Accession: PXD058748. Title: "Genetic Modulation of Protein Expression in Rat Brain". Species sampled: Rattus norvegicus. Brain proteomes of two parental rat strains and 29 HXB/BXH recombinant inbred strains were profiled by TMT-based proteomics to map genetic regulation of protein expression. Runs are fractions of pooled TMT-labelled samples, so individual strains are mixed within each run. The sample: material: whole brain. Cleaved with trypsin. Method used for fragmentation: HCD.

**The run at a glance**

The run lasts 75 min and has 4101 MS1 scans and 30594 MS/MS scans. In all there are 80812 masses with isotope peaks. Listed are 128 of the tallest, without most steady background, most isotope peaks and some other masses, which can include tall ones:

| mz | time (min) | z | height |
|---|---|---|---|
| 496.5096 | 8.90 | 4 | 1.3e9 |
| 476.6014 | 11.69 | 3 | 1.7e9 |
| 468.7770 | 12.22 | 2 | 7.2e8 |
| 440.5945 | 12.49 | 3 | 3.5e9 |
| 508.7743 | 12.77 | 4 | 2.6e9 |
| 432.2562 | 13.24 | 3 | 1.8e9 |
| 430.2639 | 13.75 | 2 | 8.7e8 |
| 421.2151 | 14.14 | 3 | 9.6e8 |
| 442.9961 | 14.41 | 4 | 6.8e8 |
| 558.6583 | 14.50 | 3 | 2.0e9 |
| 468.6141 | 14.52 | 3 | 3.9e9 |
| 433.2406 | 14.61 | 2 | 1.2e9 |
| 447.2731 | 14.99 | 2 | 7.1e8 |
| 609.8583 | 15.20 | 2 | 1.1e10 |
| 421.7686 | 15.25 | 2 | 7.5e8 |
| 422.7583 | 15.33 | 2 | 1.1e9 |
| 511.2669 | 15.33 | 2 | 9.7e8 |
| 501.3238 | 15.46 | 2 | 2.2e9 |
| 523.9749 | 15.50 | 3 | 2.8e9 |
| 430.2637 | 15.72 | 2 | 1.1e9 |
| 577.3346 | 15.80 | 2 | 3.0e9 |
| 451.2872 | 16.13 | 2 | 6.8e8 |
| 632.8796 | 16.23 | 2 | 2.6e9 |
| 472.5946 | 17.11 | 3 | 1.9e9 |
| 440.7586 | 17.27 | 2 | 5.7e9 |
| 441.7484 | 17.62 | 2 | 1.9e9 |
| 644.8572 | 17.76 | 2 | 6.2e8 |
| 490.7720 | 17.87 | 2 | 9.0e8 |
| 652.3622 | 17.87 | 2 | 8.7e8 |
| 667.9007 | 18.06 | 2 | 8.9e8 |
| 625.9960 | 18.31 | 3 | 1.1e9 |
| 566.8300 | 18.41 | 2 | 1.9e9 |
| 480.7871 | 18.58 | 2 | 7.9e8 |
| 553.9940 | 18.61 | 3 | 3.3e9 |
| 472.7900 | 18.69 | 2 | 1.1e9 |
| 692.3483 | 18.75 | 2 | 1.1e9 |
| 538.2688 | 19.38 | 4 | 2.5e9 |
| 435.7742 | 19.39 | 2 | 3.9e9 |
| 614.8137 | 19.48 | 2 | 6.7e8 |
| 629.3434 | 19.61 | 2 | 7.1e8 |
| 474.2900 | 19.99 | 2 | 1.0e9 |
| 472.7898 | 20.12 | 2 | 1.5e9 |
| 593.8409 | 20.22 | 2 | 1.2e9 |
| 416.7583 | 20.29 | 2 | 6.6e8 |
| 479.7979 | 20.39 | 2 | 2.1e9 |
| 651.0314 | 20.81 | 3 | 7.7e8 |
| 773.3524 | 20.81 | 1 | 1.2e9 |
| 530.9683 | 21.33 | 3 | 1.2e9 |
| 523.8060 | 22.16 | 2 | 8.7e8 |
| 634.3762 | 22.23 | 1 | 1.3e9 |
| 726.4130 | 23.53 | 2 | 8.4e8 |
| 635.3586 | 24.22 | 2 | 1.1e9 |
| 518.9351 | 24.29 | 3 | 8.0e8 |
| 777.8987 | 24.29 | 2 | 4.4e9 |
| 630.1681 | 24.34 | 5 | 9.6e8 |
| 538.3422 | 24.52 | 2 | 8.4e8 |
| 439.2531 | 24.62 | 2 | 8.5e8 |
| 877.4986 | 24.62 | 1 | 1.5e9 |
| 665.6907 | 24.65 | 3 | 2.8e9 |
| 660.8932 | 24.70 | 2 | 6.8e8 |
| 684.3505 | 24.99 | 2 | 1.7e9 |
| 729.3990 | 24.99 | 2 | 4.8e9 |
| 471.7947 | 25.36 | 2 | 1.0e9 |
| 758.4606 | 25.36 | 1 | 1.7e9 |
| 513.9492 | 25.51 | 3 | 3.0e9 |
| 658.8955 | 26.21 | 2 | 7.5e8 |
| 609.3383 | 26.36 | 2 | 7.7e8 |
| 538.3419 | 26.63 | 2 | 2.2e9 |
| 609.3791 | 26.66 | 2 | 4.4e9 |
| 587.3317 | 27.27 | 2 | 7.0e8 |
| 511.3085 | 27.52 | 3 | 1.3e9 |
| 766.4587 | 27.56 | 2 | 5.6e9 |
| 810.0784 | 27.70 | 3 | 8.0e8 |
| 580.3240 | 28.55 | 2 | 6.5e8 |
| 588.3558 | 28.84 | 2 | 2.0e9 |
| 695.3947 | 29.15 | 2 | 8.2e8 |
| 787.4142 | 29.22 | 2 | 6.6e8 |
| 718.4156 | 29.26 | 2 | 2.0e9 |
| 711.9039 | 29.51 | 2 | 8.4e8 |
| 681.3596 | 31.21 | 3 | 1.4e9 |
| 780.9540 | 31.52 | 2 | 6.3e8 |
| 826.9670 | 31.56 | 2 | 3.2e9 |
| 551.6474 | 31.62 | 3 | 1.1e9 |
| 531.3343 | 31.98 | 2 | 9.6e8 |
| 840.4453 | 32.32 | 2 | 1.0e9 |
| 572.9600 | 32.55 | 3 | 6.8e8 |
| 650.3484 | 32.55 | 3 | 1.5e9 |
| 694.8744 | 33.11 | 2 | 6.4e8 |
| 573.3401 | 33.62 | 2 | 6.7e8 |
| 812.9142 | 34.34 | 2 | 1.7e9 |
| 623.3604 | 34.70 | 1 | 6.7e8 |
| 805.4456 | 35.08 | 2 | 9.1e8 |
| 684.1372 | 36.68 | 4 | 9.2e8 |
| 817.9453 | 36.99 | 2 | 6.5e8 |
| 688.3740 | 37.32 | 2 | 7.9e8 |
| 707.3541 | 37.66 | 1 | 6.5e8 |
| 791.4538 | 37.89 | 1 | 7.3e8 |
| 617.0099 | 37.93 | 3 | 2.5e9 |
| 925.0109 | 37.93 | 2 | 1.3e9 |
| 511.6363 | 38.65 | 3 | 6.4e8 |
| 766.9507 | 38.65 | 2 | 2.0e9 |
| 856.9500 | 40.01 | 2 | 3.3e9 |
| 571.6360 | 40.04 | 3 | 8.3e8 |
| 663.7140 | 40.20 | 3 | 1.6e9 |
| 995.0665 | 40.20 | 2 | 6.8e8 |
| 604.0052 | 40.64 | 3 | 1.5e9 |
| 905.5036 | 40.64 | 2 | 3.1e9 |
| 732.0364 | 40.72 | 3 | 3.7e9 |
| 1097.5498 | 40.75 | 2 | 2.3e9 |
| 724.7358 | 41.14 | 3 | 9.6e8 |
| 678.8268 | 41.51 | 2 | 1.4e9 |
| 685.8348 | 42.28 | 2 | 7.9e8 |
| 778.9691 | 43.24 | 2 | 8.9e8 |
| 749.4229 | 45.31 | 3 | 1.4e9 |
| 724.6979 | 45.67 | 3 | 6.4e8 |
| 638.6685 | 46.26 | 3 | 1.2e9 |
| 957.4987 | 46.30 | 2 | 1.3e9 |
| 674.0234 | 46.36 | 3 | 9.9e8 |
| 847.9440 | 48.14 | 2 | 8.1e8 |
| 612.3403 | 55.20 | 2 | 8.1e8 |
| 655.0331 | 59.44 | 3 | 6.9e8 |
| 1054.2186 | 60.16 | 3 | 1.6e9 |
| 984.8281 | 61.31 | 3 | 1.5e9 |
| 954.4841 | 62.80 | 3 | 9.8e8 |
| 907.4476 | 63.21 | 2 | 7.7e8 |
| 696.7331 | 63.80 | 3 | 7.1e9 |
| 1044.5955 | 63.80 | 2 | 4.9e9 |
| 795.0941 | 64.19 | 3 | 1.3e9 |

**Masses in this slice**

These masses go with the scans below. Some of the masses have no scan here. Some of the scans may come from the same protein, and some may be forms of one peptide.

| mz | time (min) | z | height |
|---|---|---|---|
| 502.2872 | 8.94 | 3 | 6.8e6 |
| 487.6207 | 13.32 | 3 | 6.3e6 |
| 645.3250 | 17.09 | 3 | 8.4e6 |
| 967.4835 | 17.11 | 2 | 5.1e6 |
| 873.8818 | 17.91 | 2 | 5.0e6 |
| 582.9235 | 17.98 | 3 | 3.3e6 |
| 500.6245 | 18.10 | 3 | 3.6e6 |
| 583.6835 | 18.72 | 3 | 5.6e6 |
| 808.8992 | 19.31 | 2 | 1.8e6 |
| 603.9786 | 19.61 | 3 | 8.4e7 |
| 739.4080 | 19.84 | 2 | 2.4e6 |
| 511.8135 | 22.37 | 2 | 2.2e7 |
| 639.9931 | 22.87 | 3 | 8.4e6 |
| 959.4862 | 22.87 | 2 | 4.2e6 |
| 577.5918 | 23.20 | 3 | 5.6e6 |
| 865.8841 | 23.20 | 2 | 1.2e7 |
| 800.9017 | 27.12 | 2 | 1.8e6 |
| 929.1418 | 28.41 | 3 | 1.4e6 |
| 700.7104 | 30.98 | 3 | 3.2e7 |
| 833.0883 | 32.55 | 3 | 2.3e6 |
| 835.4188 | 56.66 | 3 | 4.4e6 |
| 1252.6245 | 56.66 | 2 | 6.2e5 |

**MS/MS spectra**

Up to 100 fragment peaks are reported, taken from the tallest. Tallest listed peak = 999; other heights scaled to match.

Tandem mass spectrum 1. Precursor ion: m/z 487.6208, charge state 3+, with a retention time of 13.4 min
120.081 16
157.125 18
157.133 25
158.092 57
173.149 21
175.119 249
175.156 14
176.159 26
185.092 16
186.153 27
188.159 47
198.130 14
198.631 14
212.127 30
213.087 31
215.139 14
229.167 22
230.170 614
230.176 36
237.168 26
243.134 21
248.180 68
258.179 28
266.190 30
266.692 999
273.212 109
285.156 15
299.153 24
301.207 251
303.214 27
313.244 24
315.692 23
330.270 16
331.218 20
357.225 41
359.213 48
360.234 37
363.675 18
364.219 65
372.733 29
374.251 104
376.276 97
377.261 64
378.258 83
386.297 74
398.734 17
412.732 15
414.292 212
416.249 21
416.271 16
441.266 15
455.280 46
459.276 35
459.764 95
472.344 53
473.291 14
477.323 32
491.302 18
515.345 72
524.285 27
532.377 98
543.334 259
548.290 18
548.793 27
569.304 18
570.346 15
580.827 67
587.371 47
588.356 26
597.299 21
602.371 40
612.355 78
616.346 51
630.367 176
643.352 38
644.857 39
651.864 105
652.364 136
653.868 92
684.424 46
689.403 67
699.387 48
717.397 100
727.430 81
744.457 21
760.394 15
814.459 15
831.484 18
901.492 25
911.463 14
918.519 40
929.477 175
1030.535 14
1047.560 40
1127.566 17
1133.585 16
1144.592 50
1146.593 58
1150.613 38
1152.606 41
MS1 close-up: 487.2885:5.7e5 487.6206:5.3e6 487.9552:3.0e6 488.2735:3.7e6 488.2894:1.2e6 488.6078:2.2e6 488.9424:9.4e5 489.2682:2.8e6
Putative IDs:
#1 [+229.1629]-AIESSPDK[+229.1629]R, 0.99
Annotation: y(1)-NH3 (158.092) | y(1) (175.119) | internal SP (185.092) | internal PD (213.087) | internal IE-CO (215.139) | tag ion (230.170) | internal IE (243.134) | y(2)-NH3 2+ (258.179) | y(2) 2+ (266.692) | a(1) (273.212) | b(1) (301.207) | y(3)-NH3 2+ (315.692) | y(4)-NH3 2+ (364.219) | y(4) 2+ (372.733) | a(2) (386.297) | b(2) (414.292) | y(5) 2+ (416.249) | y(6) 2+ (459.764) | internal DK[+229.1629] (473.291) | y(7) 2+ (524.285) | y(2) (532.377) | b(3) (543.334) | internal PDK[+229.1629] (570.346) | y(8) 2+ (580.827) | a(4) (602.371) | b(4)-H2O (612.355) | b(4) (630.367) | a(5) (689.403) | b(5)-H2O (699.387) | b(5) (717.397) | y(4)-NH3 (727.430) | y(4) (744.457) | y(5) (831.484) | y(6)-NH3 (901.492) | b(7)-H2O (911.463) | y(6) (918.519) | b(7) (929.477) | y(7)-NH3 (1030.535) | y(7) (1047.560)

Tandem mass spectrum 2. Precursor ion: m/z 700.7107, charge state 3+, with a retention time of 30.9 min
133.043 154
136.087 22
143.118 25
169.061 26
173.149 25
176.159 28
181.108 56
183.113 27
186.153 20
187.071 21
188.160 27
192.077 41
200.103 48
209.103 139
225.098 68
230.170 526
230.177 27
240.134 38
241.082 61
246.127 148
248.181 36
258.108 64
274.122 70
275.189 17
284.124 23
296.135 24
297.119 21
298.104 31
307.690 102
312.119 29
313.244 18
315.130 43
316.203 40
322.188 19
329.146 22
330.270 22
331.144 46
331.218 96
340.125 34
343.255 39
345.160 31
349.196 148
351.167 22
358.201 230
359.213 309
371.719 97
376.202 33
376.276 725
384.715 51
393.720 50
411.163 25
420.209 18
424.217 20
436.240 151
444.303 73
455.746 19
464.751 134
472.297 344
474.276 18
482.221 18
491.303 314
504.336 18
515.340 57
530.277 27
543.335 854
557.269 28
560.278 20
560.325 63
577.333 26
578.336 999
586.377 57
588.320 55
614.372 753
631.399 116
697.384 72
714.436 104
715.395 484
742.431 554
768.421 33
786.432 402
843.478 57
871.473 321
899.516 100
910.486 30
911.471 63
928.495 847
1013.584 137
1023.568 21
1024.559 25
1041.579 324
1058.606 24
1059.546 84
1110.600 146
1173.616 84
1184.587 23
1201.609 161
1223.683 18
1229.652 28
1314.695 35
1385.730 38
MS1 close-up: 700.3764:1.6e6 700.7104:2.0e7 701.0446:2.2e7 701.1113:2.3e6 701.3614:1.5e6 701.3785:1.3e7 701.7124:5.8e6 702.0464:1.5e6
Putative IDs:
#1 [+229.1629]-ELAAQEGLC[+57.0215]IAHSDK[+229.1629], 0.99
Annotation: immonium C(cam) (133.043) | internal EG-H2O (169.061) | internal AH-CO (181.108) | internal EG (187.071) | internal AQ (200.103) | internal AH (209.103) | internal HS (225.098) | tag ion (230.170) | internal LC[+57.0215]-CO (246.127) | internal QE (258.108) | internal LC[+57.0215] (274.122) | internal AHS (296.135) | internal QEG-H2O (297.119) | internal QEG (315.130) | internal IAH (322.188) | internal AQE (329.146) | internal GLC[+57.0215] (331.144) | a(1) (331.218) | internal HSD (340.125) | internal C[+57.0215]IA (345.160) | y(4)-H2O 2+ (349.196) | y(4) 2+ (358.201) | b(1) (359.213) | y(1) (376.276) | y(5)-H2O 2+ (384.715) | y(5) 2+ (393.720) | internal AHSD (411.163) | a(2) (444.303) | b(2) (472.297) | y(2)-NH3 (474.276) | internal C[+57.0215]IAH (482.221) | y(2) (491.303) | a(3) (515.340) | y(7) 2+ (530.277) | b(3) (543.335) | y(3)-H2O (560.325) | y(3) (578.336) | a(4) (586.377) | b(4) (614.372) | y(4)-H2O (697.384) | a(5) (714.436) | y(4) (715.395) | b(5) (742.431) | y(5)-H2O (768.421) | y(5) (786.432) | a(6) (843.478) | b(6) (871.473) | y(6) (899.516) | b(7)-H2O (910.486) | b(7)-NH3 (911.471) | b(7) (928.495) | a(8) (1013.584) | b(8)-H2O (1023.568) | b(8)-NH3 (1024.559) | b(8) (1041.579) | y(7) (1059.546) | a(9) (1173.616) | b(9)-NH3 (1184.587) | b(9) (1201.609) | y(9) (1229.652) | b(10) (1314.695) | b(11) (1385.730)

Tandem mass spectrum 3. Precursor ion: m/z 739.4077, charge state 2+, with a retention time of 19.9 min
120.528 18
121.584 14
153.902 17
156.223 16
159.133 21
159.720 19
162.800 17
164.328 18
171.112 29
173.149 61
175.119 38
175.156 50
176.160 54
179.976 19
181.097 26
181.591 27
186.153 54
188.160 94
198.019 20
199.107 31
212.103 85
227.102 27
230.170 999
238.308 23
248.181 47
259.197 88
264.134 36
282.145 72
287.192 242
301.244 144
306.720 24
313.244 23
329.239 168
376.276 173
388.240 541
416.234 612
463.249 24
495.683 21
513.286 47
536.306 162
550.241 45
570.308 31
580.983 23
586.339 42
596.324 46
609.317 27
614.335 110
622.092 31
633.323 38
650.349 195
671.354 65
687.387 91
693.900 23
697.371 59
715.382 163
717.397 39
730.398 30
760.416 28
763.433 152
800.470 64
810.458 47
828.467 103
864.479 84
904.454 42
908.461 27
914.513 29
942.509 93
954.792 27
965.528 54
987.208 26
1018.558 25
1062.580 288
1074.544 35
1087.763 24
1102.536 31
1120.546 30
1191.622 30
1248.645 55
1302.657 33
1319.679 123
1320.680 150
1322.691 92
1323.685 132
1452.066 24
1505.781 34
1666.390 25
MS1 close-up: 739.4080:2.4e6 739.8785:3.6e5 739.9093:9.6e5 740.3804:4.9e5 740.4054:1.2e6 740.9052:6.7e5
Putative IDs:
#1 [+229.1629]-GEPTTLNC[+57.0215]K[+229.1629], 0.99
Annotation: internal PT-CO (171.112) | internal PT-H2O (181.097) | internal PT (199.107) | internal EP (227.102) | tag ion (230.170) | a(1) (259.197) | b(1) (287.192) | y(1) (376.276) | a(2) (388.240) | b(2) (416.234) | b(3) (513.286) | y(2) (536.306) | a(4) (586.339) | b(4) (614.335) | y(3)-NH3 (633.323) | y(3) (650.349) | a(5) (687.387) | b(5)-H2O (697.371) | b(5) (715.382) | prec-H2O 2+ (730.398) | y(4) (763.433) | a(6) (800.470) | b(6)-H2O (810.458) | b(6) (828.467) | y(5) (864.479) | a(7) (914.513) | b(7) (942.509) | y(6) (965.528) | y(7) (1062.580) | a(8) (1074.544) | b(8) (1102.536) | y(8) (1191.622)

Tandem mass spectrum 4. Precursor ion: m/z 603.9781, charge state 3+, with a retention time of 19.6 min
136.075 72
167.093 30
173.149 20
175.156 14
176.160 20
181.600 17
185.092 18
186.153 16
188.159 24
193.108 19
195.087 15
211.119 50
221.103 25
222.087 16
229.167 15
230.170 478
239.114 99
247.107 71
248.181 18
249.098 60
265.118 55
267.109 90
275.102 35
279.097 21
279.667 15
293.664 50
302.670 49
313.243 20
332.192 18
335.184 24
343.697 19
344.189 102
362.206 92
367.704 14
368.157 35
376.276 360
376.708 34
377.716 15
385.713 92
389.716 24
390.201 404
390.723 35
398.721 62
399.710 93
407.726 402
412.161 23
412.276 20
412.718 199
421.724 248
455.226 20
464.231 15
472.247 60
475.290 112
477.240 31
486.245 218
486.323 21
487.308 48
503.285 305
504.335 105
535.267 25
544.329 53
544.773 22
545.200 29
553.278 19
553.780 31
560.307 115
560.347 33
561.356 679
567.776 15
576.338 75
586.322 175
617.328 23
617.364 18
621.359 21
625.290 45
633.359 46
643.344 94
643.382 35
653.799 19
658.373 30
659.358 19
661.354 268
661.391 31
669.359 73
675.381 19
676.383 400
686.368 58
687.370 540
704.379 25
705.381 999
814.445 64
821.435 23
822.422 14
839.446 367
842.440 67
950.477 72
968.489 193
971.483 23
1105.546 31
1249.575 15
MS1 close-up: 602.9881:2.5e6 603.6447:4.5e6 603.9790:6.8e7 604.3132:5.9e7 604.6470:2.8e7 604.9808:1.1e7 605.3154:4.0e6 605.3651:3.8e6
Putative IDs:
#1 [+229.1629]-C[+57.0215]LTTHEYDGQK[+229.1629], 0.99
Annotation: immonium Y (136.075) | internal TH-CO (211.119) | internal TH-H2O (221.103) | tag ion (230.170) | internal TH (239.114) | internal HE-H2O (249.098) | internal HE (267.109) | internal YD (279.097) | a(1) (362.206) | internal THE (368.157) | y(1) (376.276) | b(1) (390.201) | b(5)-H2O 2+ (412.718) | b(5) 2+ (421.724) | a(2) (475.290) | b(6)-H2O 2+ (477.240) | b(6) 2+ (486.245) | y(2)-H2O (486.323) | y(2)-NH3 (487.308) | b(2) (503.285) | y(2) (504.335) | y(3)-NH3 (544.329) | internal HEYD (545.200) | y(7) 2+ (553.278) | y(3) (561.356) | b(7) 2+ (567.776) | a(3) (576.338) | b(3)-H2O (586.322) | b(8) 2+ (625.290) | b(9) 2+ (653.799) | y(4)-H2O (658.373) | y(4)-NH3 (659.358) | y(4) (676.383) | b(4)-H2O (687.370) | b(4) (705.381) | a(5) (814.445) | y(5)-H2O (821.435) | y(5)-NH3 (822.422) | y(5) (839.446) | b(5) (842.440) | y(6)-H2O (950.477) | y(6) (968.489) | b(6) (971.483) | y(7) (1105.546) | b(8) (1249.575)

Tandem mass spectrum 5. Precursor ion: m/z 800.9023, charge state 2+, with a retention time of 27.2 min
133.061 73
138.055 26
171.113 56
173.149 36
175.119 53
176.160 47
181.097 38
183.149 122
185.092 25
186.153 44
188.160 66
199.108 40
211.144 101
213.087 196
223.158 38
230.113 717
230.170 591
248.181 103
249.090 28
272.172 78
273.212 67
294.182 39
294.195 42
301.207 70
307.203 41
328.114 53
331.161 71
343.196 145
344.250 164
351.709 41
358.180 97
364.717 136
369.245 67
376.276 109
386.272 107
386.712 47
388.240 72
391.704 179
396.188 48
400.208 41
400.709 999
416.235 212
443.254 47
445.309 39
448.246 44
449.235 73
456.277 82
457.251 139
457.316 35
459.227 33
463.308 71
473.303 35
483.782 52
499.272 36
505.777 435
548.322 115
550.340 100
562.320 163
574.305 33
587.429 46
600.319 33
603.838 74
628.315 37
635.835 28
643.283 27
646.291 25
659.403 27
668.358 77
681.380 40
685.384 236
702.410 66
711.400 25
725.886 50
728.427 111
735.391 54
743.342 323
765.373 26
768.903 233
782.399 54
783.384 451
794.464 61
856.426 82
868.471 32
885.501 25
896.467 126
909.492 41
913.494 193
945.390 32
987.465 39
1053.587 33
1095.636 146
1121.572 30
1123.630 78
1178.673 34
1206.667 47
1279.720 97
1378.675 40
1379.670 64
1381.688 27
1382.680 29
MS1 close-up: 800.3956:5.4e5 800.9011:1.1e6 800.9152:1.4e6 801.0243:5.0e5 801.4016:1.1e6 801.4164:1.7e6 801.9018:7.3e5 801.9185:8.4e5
Putative IDs:
#1 [+229.1629]-ADM[+15.9949]EDLMSSK[+229.1629], 0.90
Annotation: tag ion (230.170) | a(1) (273.212) | b(1) (301.207) | y(1) (376.276) | a(2) (388.240) | b(2) (416.235) | y(2) (463.308) | b(3)-CH4SO (499.272) | y(3) (550.340) | b(4)-CH4SO (628.315) | y(4) (681.380) | b(5)-CH4SO (743.342) | prec-CH4SO 2+ (768.903) | y(5) (794.464) | b(6)-CH4SO (856.426) | y(6) (909.492) | b(7)-CH4SO (987.465) | y(8)-CH4SO (1121.572)

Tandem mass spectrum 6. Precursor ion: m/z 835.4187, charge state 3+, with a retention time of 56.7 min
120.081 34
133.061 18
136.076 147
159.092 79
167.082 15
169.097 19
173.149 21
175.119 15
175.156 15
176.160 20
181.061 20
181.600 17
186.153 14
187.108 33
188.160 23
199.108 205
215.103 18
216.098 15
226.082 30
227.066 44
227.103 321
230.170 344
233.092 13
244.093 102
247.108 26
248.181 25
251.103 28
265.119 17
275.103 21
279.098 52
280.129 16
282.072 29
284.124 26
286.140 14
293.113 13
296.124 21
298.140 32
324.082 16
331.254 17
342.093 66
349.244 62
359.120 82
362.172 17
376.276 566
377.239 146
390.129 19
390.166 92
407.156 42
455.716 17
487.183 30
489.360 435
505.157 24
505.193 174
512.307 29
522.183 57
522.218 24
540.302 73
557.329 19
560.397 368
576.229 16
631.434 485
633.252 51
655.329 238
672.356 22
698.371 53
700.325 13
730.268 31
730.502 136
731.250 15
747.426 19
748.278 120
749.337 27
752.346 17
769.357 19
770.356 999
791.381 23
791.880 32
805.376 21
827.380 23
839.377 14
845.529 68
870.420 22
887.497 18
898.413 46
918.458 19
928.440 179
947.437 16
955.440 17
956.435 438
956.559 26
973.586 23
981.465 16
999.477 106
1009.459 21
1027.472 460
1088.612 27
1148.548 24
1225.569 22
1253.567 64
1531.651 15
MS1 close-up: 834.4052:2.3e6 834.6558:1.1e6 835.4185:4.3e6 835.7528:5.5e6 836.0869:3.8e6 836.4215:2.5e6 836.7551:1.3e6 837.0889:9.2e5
Putative IDs:
#1 [+229.1629]-FYDDWAPEYDQDVAALK[+229.1629], 0.99
Annotation: immonium F (120.081) | immonium Y (136.076) | immonium W (159.092) | internal AP (169.097) | internal DV-CO (187.108) | internal PE-CO (199.108) | internal DV (215.103) | internal DQ-CO (216.098) | internal PE (227.103) | tag ion (230.170) | internal DQ (244.093) | internal YD-CO (251.103) | internal EY-CO (265.119) | internal EY-H2O (275.103) | internal YD (279.098) | internal APE-H2O (280.129) | internal DVA (286.140) | internal EY (293.113) | internal APE (298.140) | a(1) (349.244) | internal DQD (359.120) | y(1) (376.276) | b(1) (377.239) | internal PEY (390.166) | internal YDQ (407.156) | y(2) (489.360) | internal PEYD (505.193) | a(2) (512.307) | internal YDQD (522.183) | b(2) (540.302) | y(3) (560.397) | y(4) (631.434) | internal PEYDQ (633.252) | b(3) (655.329) | y(5) (730.502) | internal PEYDQD (748.278) | b(4)-H2O (752.346) | b(4) (770.356) | y(6) (845.529) | a(5) (928.440) | b(5) (956.435) | y(7)-NH3 (956.559) | y(7) (973.586) | a(6) (999.477) | b(6)-H2O (1009.459) | b(6) (1027.472) | y(8) (1088.612) | a(8) (1225.569) | b(8) (1253.567) | b(10) (1531.651)

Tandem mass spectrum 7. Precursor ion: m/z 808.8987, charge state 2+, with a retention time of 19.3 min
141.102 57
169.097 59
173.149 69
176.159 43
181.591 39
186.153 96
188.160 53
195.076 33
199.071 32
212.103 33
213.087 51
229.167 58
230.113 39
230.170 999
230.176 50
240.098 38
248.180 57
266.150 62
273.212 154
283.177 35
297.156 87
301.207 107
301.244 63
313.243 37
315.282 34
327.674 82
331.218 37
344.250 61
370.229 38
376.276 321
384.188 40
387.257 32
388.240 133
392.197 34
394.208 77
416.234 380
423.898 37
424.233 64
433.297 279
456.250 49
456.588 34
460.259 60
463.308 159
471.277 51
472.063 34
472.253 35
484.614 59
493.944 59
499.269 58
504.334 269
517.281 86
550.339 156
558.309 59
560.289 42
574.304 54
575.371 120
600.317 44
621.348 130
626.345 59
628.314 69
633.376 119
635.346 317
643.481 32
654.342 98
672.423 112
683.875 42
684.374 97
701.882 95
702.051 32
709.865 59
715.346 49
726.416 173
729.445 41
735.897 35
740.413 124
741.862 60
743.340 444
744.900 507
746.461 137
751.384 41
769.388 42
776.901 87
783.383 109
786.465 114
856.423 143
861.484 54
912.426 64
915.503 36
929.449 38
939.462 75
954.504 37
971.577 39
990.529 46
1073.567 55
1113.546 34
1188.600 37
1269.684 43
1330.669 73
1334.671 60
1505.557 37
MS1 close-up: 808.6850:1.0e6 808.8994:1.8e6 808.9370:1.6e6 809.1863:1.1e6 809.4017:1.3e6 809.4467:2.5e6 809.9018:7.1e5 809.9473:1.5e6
Compared with scan 5, the neutral mass is about 15.99 Da heavier. Recurring here: that scan's b(1), b(2), y(1), y(2) and y(3).
Putative IDs:
#1 [+229.1629]-ADM[+15.9949]EDLM[+15.9949]SSK[+229.1629], 0.90
Annotation: tag ion (230.170) | a(1) (273.212) | b(1) (301.207) | y(1) (376.276) | a(2) (388.240) | b(2) (416.234) | y(2) (463.308) | b(3)-CH4SO (499.269) | y(3) (550.339) | b(4)-CH4SO (628.314) | y(4)-CH4SO (633.376) | b(5)-CH4SO (743.340) | y(5)-CH4SO (746.461) | prec-CH4SO 2+ (776.901) | b(6)-CH4SO (856.423) | y(6)-CH4SO (861.484) | y(7)-CH4SO (990.529)

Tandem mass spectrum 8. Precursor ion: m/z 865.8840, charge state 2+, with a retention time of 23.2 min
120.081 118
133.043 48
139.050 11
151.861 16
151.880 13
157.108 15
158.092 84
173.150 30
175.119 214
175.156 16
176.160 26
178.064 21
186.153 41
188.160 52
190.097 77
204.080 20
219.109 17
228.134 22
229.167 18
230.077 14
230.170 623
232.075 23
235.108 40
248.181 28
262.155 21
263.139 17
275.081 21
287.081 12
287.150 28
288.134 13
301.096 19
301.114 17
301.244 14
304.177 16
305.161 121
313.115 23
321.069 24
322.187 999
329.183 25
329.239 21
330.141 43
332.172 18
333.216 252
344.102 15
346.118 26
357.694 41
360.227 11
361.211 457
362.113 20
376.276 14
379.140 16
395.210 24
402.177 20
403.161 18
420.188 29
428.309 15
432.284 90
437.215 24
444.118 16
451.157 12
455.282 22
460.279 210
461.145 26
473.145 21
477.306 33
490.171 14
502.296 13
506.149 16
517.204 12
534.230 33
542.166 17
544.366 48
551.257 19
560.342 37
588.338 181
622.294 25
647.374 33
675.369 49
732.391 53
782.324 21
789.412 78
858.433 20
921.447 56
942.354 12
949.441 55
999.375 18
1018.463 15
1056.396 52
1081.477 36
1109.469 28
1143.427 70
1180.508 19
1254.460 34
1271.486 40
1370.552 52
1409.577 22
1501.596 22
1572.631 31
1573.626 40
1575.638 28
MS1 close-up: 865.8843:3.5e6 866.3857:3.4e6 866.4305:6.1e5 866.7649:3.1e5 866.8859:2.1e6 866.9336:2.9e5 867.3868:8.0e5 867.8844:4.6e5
Putative IDs:
#1 [+229.1629]-MVQSGGC[+57.0215]C[+57.0215]ANDFR, 0.99
Annotation: immonium F (120.081) | immonium C(cam) (133.043) | y(1)-H2O (157.108) | y(1)-NH3 (158.092) | y(1) (175.119) | internal C[+57.0215]A-CO (204.080) | internal VQ (228.134) | internal ND (230.077) | tag ion (230.170) | internal C[+57.0215]A (232.075) | internal GGC[+57.0215] (275.081) | internal AND (301.114) | y(2)-H2O (304.177) | y(2)-NH3 (305.161) | internal C[+57.0215]C[+57.0215] (321.069) | y(2) (322.187) | internal QSGG (330.141) | a(1) (333.216) | internal C[+57.0215]AN (346.118) | b(1) (361.211) | internal SGGC[+57.0215] (362.113) | y(3)-NH3 (420.188) | a(2) (432.284) | y(3) (437.215) | b(2) (460.279) | internal C[+57.0215]AND (461.145) | internal C[+57.0215]C[+57.0215]AN (506.149) | y(4)-NH3 (534.230) | y(4) (551.257) | a(3) (560.342) | b(3) (588.338) | y(5) (622.294) | a(4) (647.374) | b(4) (675.369) | b(5) (732.391) | y(6) (782.324) | b(6) (789.412) | a(7) (921.447) | y(7) (942.354) | b(7) (949.441) | y(8) (999.375) | y(9) (1056.396) | a(8) (1081.477) | b(8) (1109.469) | y(10) (1143.427) | b(9) (1180.508) | y(11)-NH3 (1254.460) | y(11) (1271.486) | y(12) (1370.552) | b(11) (1409.577)

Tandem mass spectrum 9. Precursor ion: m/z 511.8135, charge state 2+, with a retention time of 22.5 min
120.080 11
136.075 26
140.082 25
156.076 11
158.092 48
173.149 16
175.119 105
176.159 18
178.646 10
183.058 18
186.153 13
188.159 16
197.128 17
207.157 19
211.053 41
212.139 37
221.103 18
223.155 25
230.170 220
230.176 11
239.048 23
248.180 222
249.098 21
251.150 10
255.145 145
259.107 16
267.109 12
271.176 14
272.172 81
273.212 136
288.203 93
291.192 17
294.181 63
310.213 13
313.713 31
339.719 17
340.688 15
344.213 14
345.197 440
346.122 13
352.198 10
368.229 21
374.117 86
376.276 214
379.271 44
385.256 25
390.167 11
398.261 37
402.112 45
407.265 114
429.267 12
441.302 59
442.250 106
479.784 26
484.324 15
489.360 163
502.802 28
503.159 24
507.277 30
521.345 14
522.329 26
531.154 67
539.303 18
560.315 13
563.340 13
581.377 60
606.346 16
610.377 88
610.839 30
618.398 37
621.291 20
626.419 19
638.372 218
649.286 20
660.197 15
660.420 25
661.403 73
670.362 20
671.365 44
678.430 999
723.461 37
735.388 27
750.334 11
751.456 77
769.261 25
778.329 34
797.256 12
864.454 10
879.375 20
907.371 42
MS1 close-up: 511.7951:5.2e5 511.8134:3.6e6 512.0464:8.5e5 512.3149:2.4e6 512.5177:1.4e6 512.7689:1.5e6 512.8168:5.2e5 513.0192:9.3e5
Putative IDs:
#1 [+229.1629]-DPPVLPR, 0.99
Annotation: y(1)-NH3 (158.092) | y(1) (175.119) | internal PV (197.128) | tag ion (230.170) | y(2)-NH3 (255.145) | y(2) (272.172) | y(5) 2+ (291.192) | internal PPV (294.181) | internal PVL (310.213) | y(6) 2+ (339.719) | b(1) (345.197) | y(3)-NH3 (368.229) | y(3) (385.256) | internal PPVL (407.265) | b(2) (442.250) | y(4) (484.324) | b(3) (539.303) | y(5) (581.377) | a(4) (610.377) | b(4) (638.372) | y(6)-NH3 (661.403) | y(6) (678.430) | a(5) (723.461) | b(5) (751.456)

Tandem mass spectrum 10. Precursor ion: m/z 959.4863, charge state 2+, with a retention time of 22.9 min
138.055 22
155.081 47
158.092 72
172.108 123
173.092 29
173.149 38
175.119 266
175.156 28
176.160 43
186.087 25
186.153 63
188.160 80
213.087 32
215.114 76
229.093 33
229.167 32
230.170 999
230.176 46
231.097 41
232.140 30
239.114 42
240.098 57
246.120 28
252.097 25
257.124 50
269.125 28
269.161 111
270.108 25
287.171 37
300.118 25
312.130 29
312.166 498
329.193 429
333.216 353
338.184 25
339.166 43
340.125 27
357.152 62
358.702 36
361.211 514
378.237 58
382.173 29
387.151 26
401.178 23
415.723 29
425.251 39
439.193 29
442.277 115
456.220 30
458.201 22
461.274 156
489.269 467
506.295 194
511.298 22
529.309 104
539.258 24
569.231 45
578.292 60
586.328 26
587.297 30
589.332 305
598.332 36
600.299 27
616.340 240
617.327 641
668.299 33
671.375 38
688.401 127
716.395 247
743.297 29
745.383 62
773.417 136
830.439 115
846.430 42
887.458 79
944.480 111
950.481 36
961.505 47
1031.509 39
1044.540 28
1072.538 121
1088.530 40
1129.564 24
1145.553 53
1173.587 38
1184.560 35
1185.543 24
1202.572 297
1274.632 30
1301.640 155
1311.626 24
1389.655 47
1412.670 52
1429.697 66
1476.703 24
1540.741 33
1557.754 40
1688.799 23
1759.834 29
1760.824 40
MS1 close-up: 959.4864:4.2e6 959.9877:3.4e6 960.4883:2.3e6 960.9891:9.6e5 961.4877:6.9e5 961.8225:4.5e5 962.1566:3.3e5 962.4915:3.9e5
Putative IDs:
#1 [+229.1629]-MQQVGGGGQTESSLPGR, 0.99
Annotation: internal PG (155.081) | y(1)-NH3 (158.092) | y(1) (175.119) | internal GQ (186.087) | internal TE-H2O (213.087) | y(2)-NH3 (215.114) | internal GGGG (229.093) | tag ion (230.170) | internal TE (231.097) | y(2) (232.140) | internal QQ (257.124) | y(3)-NH3 (312.166) | y(3) (329.193) | a(1) (333.216) | b(1) (361.211) | y(4)-NH3 (425.251) | y(4) (442.277) | a(2) (461.274) | b(2) (489.269) | y(5)-H2O (511.298) | y(5) (529.309) | a(3) (589.332) | y(6)-H2O (598.332) | b(3)-NH3 (600.299) | y(6) (616.340) | b(3) (617.327) | a(4) (688.401) | b(4) (716.395) | y(7) (745.383) | b(5) (773.417) | b(6) (830.439) | y(8) (846.430) | b(7) (887.458) | b(8) (944.480) | prec-H2O 2+ (950.481) | y(10) (1031.509) | a(9) (1044.540) | b(9) (1072.538) | y(11) (1088.530) | y(12) (1145.553) | b(10) (1173.587) | y(13)-H2O (1184.560) | y(13)-NH3 (1185.543) | y(13) (1202.572) | y(14) (1301.640) | b(12) (1389.655) | y(15)-NH3 (1412.670) | y(15) (1429.697) | b(13) (1476.703) | y(16)-NH3 (1540.741) | y(16) (1557.754)

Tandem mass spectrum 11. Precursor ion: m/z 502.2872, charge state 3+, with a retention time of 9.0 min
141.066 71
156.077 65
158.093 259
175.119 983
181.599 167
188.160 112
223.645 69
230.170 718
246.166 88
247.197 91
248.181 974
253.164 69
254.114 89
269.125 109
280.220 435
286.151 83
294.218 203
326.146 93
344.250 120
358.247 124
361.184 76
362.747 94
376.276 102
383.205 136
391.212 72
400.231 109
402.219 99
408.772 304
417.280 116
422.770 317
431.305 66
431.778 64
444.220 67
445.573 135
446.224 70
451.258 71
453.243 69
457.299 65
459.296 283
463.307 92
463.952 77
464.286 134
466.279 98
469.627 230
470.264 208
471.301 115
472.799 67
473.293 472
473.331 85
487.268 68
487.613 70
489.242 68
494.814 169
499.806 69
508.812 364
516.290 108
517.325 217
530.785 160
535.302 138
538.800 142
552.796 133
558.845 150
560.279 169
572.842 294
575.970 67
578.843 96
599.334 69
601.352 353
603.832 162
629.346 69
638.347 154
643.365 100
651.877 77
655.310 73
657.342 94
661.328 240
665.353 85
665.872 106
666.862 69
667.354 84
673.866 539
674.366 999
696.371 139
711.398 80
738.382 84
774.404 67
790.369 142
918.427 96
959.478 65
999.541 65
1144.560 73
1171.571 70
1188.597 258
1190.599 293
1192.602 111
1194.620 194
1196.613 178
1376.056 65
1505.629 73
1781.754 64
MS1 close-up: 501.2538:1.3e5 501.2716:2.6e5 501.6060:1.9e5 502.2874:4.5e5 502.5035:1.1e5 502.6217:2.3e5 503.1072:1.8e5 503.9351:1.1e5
Putative IDs:
#1 [+229.1629]-K[+229.1629]QETAQGER, 0.99
Annotation: y(1)-NH3 (158.093) | y(1) (175.119) | tag ion (230.170) | y(2)-H2O (286.151) | b(1) 2+ (294.218) | b(2) 2+ (358.247) | y(3) (361.184) | b(3) 2+ (422.770) | b(4)-H2O 2+ (464.286) | b(4) 2+ (473.293) | y(4) (489.242) | b(5)-H2O 2+ (499.806) | b(5) 2+ (508.812) | y(5) (560.279) | b(6) 2+ (572.842) | b(7) 2+ (601.352) | y(6) (661.328) | b(8) 2+ (665.872) | y(7) (790.369) | y(8) (918.427)

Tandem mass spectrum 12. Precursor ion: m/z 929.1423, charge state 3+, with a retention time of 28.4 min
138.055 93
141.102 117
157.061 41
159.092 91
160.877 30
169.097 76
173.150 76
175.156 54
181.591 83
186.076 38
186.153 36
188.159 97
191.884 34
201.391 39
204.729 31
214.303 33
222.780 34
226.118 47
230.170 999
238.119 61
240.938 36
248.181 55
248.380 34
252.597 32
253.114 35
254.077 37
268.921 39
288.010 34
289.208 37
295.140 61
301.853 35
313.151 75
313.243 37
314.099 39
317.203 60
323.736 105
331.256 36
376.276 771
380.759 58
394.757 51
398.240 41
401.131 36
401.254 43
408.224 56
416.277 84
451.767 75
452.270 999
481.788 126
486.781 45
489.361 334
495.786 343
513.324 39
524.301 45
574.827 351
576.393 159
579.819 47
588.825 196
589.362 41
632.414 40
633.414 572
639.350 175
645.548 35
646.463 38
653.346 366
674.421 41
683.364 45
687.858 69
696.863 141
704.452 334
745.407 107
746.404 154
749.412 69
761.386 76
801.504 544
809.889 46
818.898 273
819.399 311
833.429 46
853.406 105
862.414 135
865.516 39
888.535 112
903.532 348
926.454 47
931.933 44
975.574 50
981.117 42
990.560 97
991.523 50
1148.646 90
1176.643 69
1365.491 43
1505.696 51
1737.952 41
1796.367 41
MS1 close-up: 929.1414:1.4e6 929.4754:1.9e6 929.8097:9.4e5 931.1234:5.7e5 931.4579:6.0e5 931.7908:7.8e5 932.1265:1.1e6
Putative IDs:
#1 [+229.1629]-SK[+229.1629]NDSWESEDSSSSPAGSLK[+229.1629], 0.99
Annotation: internal PA-CO (141.102) | immonium W (159.092) | internal PA (169.097) | internal PAG (226.118) | tag ion (230.170) | a(1) (289.208) | internal SPAG (313.151) | b(1) (317.203) | y(1) (376.276) | b(3) 2+ (394.757) | y(6) 2+ (401.254) | b(4) 2+ (452.270) | b(5)-H2O 2+ (486.781) | y(2) (489.361) | b(5) 2+ (495.786) | y(3) (576.393) | b(6)-H2O 2+ (579.819) | b(6) 2+ (588.825) | y(4) (633.414) | a(2) (646.463) | b(7) 2+ (653.346) | b(8)-H2O 2+ (687.858) | b(8) 2+ (696.863) | y(5) (704.452) | b(9) 2+ (761.386) | y(6) (801.504) | b(10)-H2O 2+ (809.889) | b(10) 2+ (818.898) | b(10) 2+ isotope (819.399) | b(11)-H2O 2+ (853.406) | b(11) 2+ (862.414) | y(7) (888.535) | b(4) (903.532) | y(8) (975.574) | b(5) (990.560) | a(6) (1148.646) | b(6) (1176.643)

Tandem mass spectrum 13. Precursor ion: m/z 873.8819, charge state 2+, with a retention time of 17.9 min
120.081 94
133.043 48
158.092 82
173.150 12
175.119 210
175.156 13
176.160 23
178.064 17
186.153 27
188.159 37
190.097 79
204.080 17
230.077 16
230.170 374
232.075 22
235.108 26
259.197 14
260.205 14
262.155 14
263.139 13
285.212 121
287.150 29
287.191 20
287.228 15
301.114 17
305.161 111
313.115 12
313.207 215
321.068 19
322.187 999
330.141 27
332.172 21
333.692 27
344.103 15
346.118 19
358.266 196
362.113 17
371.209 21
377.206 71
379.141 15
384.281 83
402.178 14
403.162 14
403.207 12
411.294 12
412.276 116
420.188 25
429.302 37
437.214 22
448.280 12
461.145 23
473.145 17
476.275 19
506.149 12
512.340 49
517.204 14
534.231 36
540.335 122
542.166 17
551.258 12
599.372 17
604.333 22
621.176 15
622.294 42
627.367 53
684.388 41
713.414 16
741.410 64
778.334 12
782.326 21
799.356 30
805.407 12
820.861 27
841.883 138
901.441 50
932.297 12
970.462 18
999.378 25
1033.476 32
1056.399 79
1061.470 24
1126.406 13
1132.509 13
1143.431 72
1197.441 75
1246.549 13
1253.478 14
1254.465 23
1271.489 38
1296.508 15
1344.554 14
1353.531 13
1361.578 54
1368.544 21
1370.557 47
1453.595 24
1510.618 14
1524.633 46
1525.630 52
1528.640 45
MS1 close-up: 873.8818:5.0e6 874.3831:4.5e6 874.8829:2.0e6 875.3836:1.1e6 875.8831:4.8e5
Compared with scan 8, this peptide measures about 16.00 Da heavier. Shared peaks include scan 8's y(4), y(5), y(6), y(8), y(9), y(10), y(11) and y(12). Moved by the same mass: scan 8's b(1) to 377.206, b(2) to 476.275, b(3) to 604.333, b(6) to 805.407.
Putative IDs:
#1 [+229.1629]-M[+15.9949]VQSGGC[+57.0215]C[+57.0215]ANDFR, 0.99
Annotation: immonium F (120.081) | immonium C(cam) (133.043) | y(1)-NH3 (158.092) | y(1) (175.119) | internal C[+57.0215]A-CO (204.080) | internal ND (230.077) | tag ion (230.170) | internal C[+57.0215]A (232.075) | internal AND (301.114) | y(2)-NH3 (305.161) | internal C[+57.0215]C[+57.0215] (321.068) | y(2) (322.187) | internal QSGG (330.141) | internal C[+57.0215]AN (346.118) | internal SGGC[+57.0215] (362.113) | b(1) (377.206) | b(2)-CH4SO (412.276) | y(3)-NH3 (420.188) | y(3) (437.214) | a(2) (448.280) | internal C[+57.0215]AND (461.145) | b(2) (476.275) | internal C[+57.0215]C[+57.0215]AN (506.149) | y(4)-NH3 (534.231) | b(3)-CH4SO (540.335) | y(4) (551.258) | b(3) (604.333) | y(5) (622.294) | b(4)-CH4SO (627.367) | b(5)-CH4SO (684.388) | b(6)-CH4SO (741.410) | y(6) (782.326) | b(6) (805.407) | prec-CH4SO 2+ (841.883) | b(7)-CH4SO (901.441) | y(8) (999.378) | y(9) (1056.399) | b(8)-CH4SO (1061.470) | y(10)-NH3 (1126.406) | b(9)-CH4SO (1132.509) | y(10) (1143.431) | b(10)-CH4SO (1246.549) | y(11)-H2O (1253.478) | y(11)-NH3 (1254.465) | y(11) (1271.489) | y(12)-NH3 (1353.531) | b(11)-CH4SO (1361.578) | y(12) (1370.557)

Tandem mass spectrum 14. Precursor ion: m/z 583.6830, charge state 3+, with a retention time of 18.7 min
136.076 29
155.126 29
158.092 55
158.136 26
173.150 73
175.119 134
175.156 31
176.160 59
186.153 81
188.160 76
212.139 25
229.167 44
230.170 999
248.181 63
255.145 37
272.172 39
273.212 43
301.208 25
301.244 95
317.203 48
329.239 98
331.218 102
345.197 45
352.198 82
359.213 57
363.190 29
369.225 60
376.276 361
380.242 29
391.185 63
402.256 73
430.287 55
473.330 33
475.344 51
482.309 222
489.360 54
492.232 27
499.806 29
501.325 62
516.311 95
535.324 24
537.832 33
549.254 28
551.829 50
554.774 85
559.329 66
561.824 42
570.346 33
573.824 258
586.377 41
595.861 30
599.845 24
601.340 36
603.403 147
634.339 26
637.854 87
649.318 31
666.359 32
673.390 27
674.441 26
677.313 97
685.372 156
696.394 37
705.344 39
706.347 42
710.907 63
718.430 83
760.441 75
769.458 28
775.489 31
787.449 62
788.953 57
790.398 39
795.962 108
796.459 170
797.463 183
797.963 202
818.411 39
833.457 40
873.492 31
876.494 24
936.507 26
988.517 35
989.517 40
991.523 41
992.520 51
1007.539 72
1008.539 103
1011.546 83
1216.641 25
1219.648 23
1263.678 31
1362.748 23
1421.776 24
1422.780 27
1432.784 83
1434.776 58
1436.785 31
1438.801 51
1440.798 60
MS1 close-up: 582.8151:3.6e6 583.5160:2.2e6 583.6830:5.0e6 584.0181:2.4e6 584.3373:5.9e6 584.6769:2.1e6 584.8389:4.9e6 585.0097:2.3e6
Putative IDs:
#1 [+229.1629]-VTEK[+229.1629]DDQVK[+229.1629], 0.99
Annotation: tag ion (230.170) | a(1) (301.244) | b(1) (329.239) | y(1) (376.276) | b(2) (430.287) | y(2) (475.344) | b(5) 2+ (516.311) | b(3) (559.329) | b(6) 2+ (573.824) | y(3)-NH3 (586.377) | y(6) 2+ (595.861) | y(3) (603.403) | b(7) 2+ (637.854) | y(8) 2+ (710.907) | y(4) (718.430) | y(5) (833.457)

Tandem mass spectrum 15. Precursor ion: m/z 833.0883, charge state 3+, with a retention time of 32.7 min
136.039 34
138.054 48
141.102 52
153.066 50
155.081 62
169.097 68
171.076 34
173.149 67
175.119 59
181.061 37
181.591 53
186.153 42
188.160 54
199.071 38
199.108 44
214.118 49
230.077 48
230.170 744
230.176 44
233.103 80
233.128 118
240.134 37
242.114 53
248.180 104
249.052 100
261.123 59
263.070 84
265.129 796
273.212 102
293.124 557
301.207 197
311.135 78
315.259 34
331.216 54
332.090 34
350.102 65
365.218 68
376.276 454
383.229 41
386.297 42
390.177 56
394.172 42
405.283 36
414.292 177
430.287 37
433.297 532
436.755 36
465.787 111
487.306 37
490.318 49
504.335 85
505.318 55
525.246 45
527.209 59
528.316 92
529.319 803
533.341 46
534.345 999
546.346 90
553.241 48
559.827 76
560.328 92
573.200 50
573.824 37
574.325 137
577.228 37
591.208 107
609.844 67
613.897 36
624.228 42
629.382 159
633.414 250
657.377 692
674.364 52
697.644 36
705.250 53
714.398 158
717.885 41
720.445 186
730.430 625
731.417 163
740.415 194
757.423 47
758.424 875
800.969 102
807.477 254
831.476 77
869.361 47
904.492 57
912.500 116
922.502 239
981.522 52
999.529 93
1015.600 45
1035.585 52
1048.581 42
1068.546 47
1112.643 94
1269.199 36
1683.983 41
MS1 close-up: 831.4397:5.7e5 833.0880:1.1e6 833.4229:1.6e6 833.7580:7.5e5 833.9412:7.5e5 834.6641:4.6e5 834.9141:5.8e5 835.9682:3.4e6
Putative IDs:
#1 [+229.1629]-ALDQTPGSSM[+15.9949]DNLDSSVTGK[+229.1629], 0.99
Annotation: internal PG (155.081) | internal TP (199.108) | internal DN (230.077) | tag ion (230.170) | internal PGS (242.114) | internal M[+15.9949]D (263.070) | a(1) (273.212) | b(1) (301.207) | internal SM[+15.9949]D-H2O (332.090) | internal SM[+15.9949]D (350.102) | y(1) (376.276) | a(2) (386.297) | b(2) (414.292) | y(2) (433.297) | b(3) (529.319) | y(3) (534.345) | internal PGSSM[+15.9949]D (591.208) | a(4) (629.382) | y(4) (633.414) | b(4) (657.377) | y(5) (720.445) | a(5) (730.430) | b(5)-H2O (740.415) | b(5) (758.424) | y(6) (807.477) | y(7)-H2O (904.492) | b(7) (912.500) | y(7) (922.502) | b(8)-H2O (981.522) | b(8) (999.529) | y(8) (1035.585) | b(9)-H2O (1068.546)

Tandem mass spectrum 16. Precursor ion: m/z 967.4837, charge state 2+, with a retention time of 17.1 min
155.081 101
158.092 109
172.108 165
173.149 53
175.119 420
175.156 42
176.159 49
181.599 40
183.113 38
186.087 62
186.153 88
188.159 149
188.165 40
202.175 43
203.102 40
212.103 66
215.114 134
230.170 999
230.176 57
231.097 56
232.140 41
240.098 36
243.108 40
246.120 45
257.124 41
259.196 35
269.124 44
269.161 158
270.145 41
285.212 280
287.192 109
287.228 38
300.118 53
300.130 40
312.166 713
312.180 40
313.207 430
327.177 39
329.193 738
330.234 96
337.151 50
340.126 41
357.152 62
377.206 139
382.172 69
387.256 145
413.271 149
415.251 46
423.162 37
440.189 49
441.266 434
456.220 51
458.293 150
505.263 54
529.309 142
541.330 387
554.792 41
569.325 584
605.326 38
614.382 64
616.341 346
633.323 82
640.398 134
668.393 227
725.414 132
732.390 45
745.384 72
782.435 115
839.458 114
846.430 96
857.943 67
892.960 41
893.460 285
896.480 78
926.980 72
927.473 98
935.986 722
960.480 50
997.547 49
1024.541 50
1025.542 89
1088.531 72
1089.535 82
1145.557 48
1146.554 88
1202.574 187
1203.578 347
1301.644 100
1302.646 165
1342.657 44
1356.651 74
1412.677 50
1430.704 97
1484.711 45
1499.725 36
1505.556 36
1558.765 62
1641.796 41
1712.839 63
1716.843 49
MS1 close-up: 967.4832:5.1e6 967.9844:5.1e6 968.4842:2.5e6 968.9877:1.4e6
Against scan 10, this peptide measures about 15.99 Da heavier. The peaks in common include that scan's y(2), y(3), y(5), y(6), y(7), y(12), y(13) and y(14). Shifted by that mass: scan 10's b(1) to 377.206, b(2) to 505.263, b(3) to 633.323, b(4) to 732.390, b(6) to 846.430.
Putative IDs:
#1 [+229.1629]-M[+15.9949]QQVGGGGQTESSLPGR, 0.99
Annotation: y(1)-NH3 (158.092) | y(1) (175.119) | y(2)-NH3 (215.114) | tag ion (230.170) | y(2) (232.140) | internal GGQ (243.108) | internal GGGQ (300.130) | y(3)-NH3 (312.166) | y(3) (329.193) | b(1) (377.206) | b(2)-CH4SO (441.266) | b(2) (505.263) | y(5) (529.309) | b(3)-CH4SO (569.325) | a(3) (605.326) | y(6) (616.341) | b(3) (633.323) | b(4)-CH4SO (668.393) | b(5)-CH4SO (725.414) | b(4) (732.390) | y(7) (745.384) | b(6)-CH4SO (782.435) | b(7)-CH4SO (839.458) | b(6) (846.430) | b(8)-CH4SO (896.480) | b(8) (960.480) | b(9)-CH4SO (1024.541) | b(9) (1088.531) | b(9) isotope (1089.535) | y(12) (1145.557) | y(13) (1202.574) | y(14) (1301.644) | y(15)-NH3 (1412.677)

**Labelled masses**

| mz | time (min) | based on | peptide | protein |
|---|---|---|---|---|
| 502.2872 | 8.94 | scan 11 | [+229.1629]-K[+229.1629]QETAQGER | Mettl27 |
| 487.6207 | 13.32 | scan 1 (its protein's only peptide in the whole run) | [+229.1629]-AIESSPDK[+229.1629]R | Foxo3 (rests on one peptide) |
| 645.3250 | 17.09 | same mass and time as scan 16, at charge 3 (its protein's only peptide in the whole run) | [+229.1629]-M[+15.9949]QQVGGGGQTESSLPGR | Mapk8ip3 (rests on one peptide) |
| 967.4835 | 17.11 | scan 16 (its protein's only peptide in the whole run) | [+229.1629]-M[+15.9949]QQVGGGGQTESSLPGR | Mapk8ip3 (rests on one peptide) |
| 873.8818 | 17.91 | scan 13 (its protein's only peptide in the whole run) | [+229.1629]-M[+15.9949]VQSGGC[+57.0215]C[+57.0215]ANDFR | Cadps2 (rests on one peptide) |
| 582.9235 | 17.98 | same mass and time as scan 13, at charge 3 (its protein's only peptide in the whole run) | [+229.1629]-M[+15.9949]VQSGGC[+57.0215]C[+57.0215]ANDFR | Cadps2 (rests on one peptide) |
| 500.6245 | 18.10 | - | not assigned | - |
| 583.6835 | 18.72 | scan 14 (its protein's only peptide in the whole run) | [+229.1629]-VTEK[+229.1629]DDQVK[+229.1629] | Snx13 (rests on one peptide) |
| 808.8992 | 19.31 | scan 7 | [+229.1629]-ADM[+15.9949]EDLM[+15.9949]SSK[+229.1629] | Myh10 |
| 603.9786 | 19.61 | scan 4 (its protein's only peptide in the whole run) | [+229.1629]-C[+57.0215]LTTHEYDGQK[+229.1629] | Blvrb (rests on one peptide) |
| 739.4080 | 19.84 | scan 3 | [+229.1629]-GEPTTLNC[+57.0215]K[+229.1629] | Robo2 |
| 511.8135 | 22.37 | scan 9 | [+229.1629]-DPPVLPR | Nudcd3 |
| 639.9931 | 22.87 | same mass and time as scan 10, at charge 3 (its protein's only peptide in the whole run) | [+229.1629]-MQQVGGGGQTESSLPGR | Mapk8ip3 (rests on one peptide) |
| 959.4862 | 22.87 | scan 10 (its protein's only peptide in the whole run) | [+229.1629]-MQQVGGGGQTESSLPGR | Mapk8ip3 (rests on one peptide) |
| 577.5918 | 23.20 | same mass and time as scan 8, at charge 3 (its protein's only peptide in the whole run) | [+229.1629]-MVQSGGC[+57.0215]C[+57.0215]ANDFR | Cadps2 (rests on one peptide) |
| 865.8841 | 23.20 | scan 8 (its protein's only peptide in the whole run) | [+229.1629]-MVQSGGC[+57.0215]C[+57.0215]ANDFR | Cadps2 (rests on one peptide) |
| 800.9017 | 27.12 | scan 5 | [+229.1629]-ADM[+15.9949]EDLMSSK[+229.1629] | Myh10 |
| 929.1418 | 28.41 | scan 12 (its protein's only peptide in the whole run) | [+229.1629]-SK[+229.1629]NDSWESEDSSSSPAGSLK[+229.1629] | C5h8orf34 (rests on one peptide) |
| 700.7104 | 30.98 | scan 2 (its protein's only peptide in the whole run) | [+229.1629]-ELAAQEGLC[+57.0215]IAHSDK[+229.1629] | Grm1 (rests on one peptide) |
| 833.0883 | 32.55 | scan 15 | [+229.1629]-ALDQTPGSSM[+15.9949]DNLDSSVTGK[+229.1629] | Robo2 |
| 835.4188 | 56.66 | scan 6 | [+229.1629]-FYDDWAPEYDQDVAALK[+229.1629] | Mettl27 |
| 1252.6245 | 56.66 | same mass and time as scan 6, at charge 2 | [+229.1629]-FYDDWAPEYDQDVAALK[+229.1629] | Mettl27 |

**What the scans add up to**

- Scans 3 and 15: 2 peptides of Roundabout guidance receptor 2 (Robo2, A0ABK0KW91). These scans cover residues 45-53 and 1281-1300 of its 1514 residues.
- Scans 6 and 11: 2 peptides of RCG21708, isoform CRA_a (Mettl27, A6J0G7). These scans cover residues 31-47 and 234-242 of its 253 residues.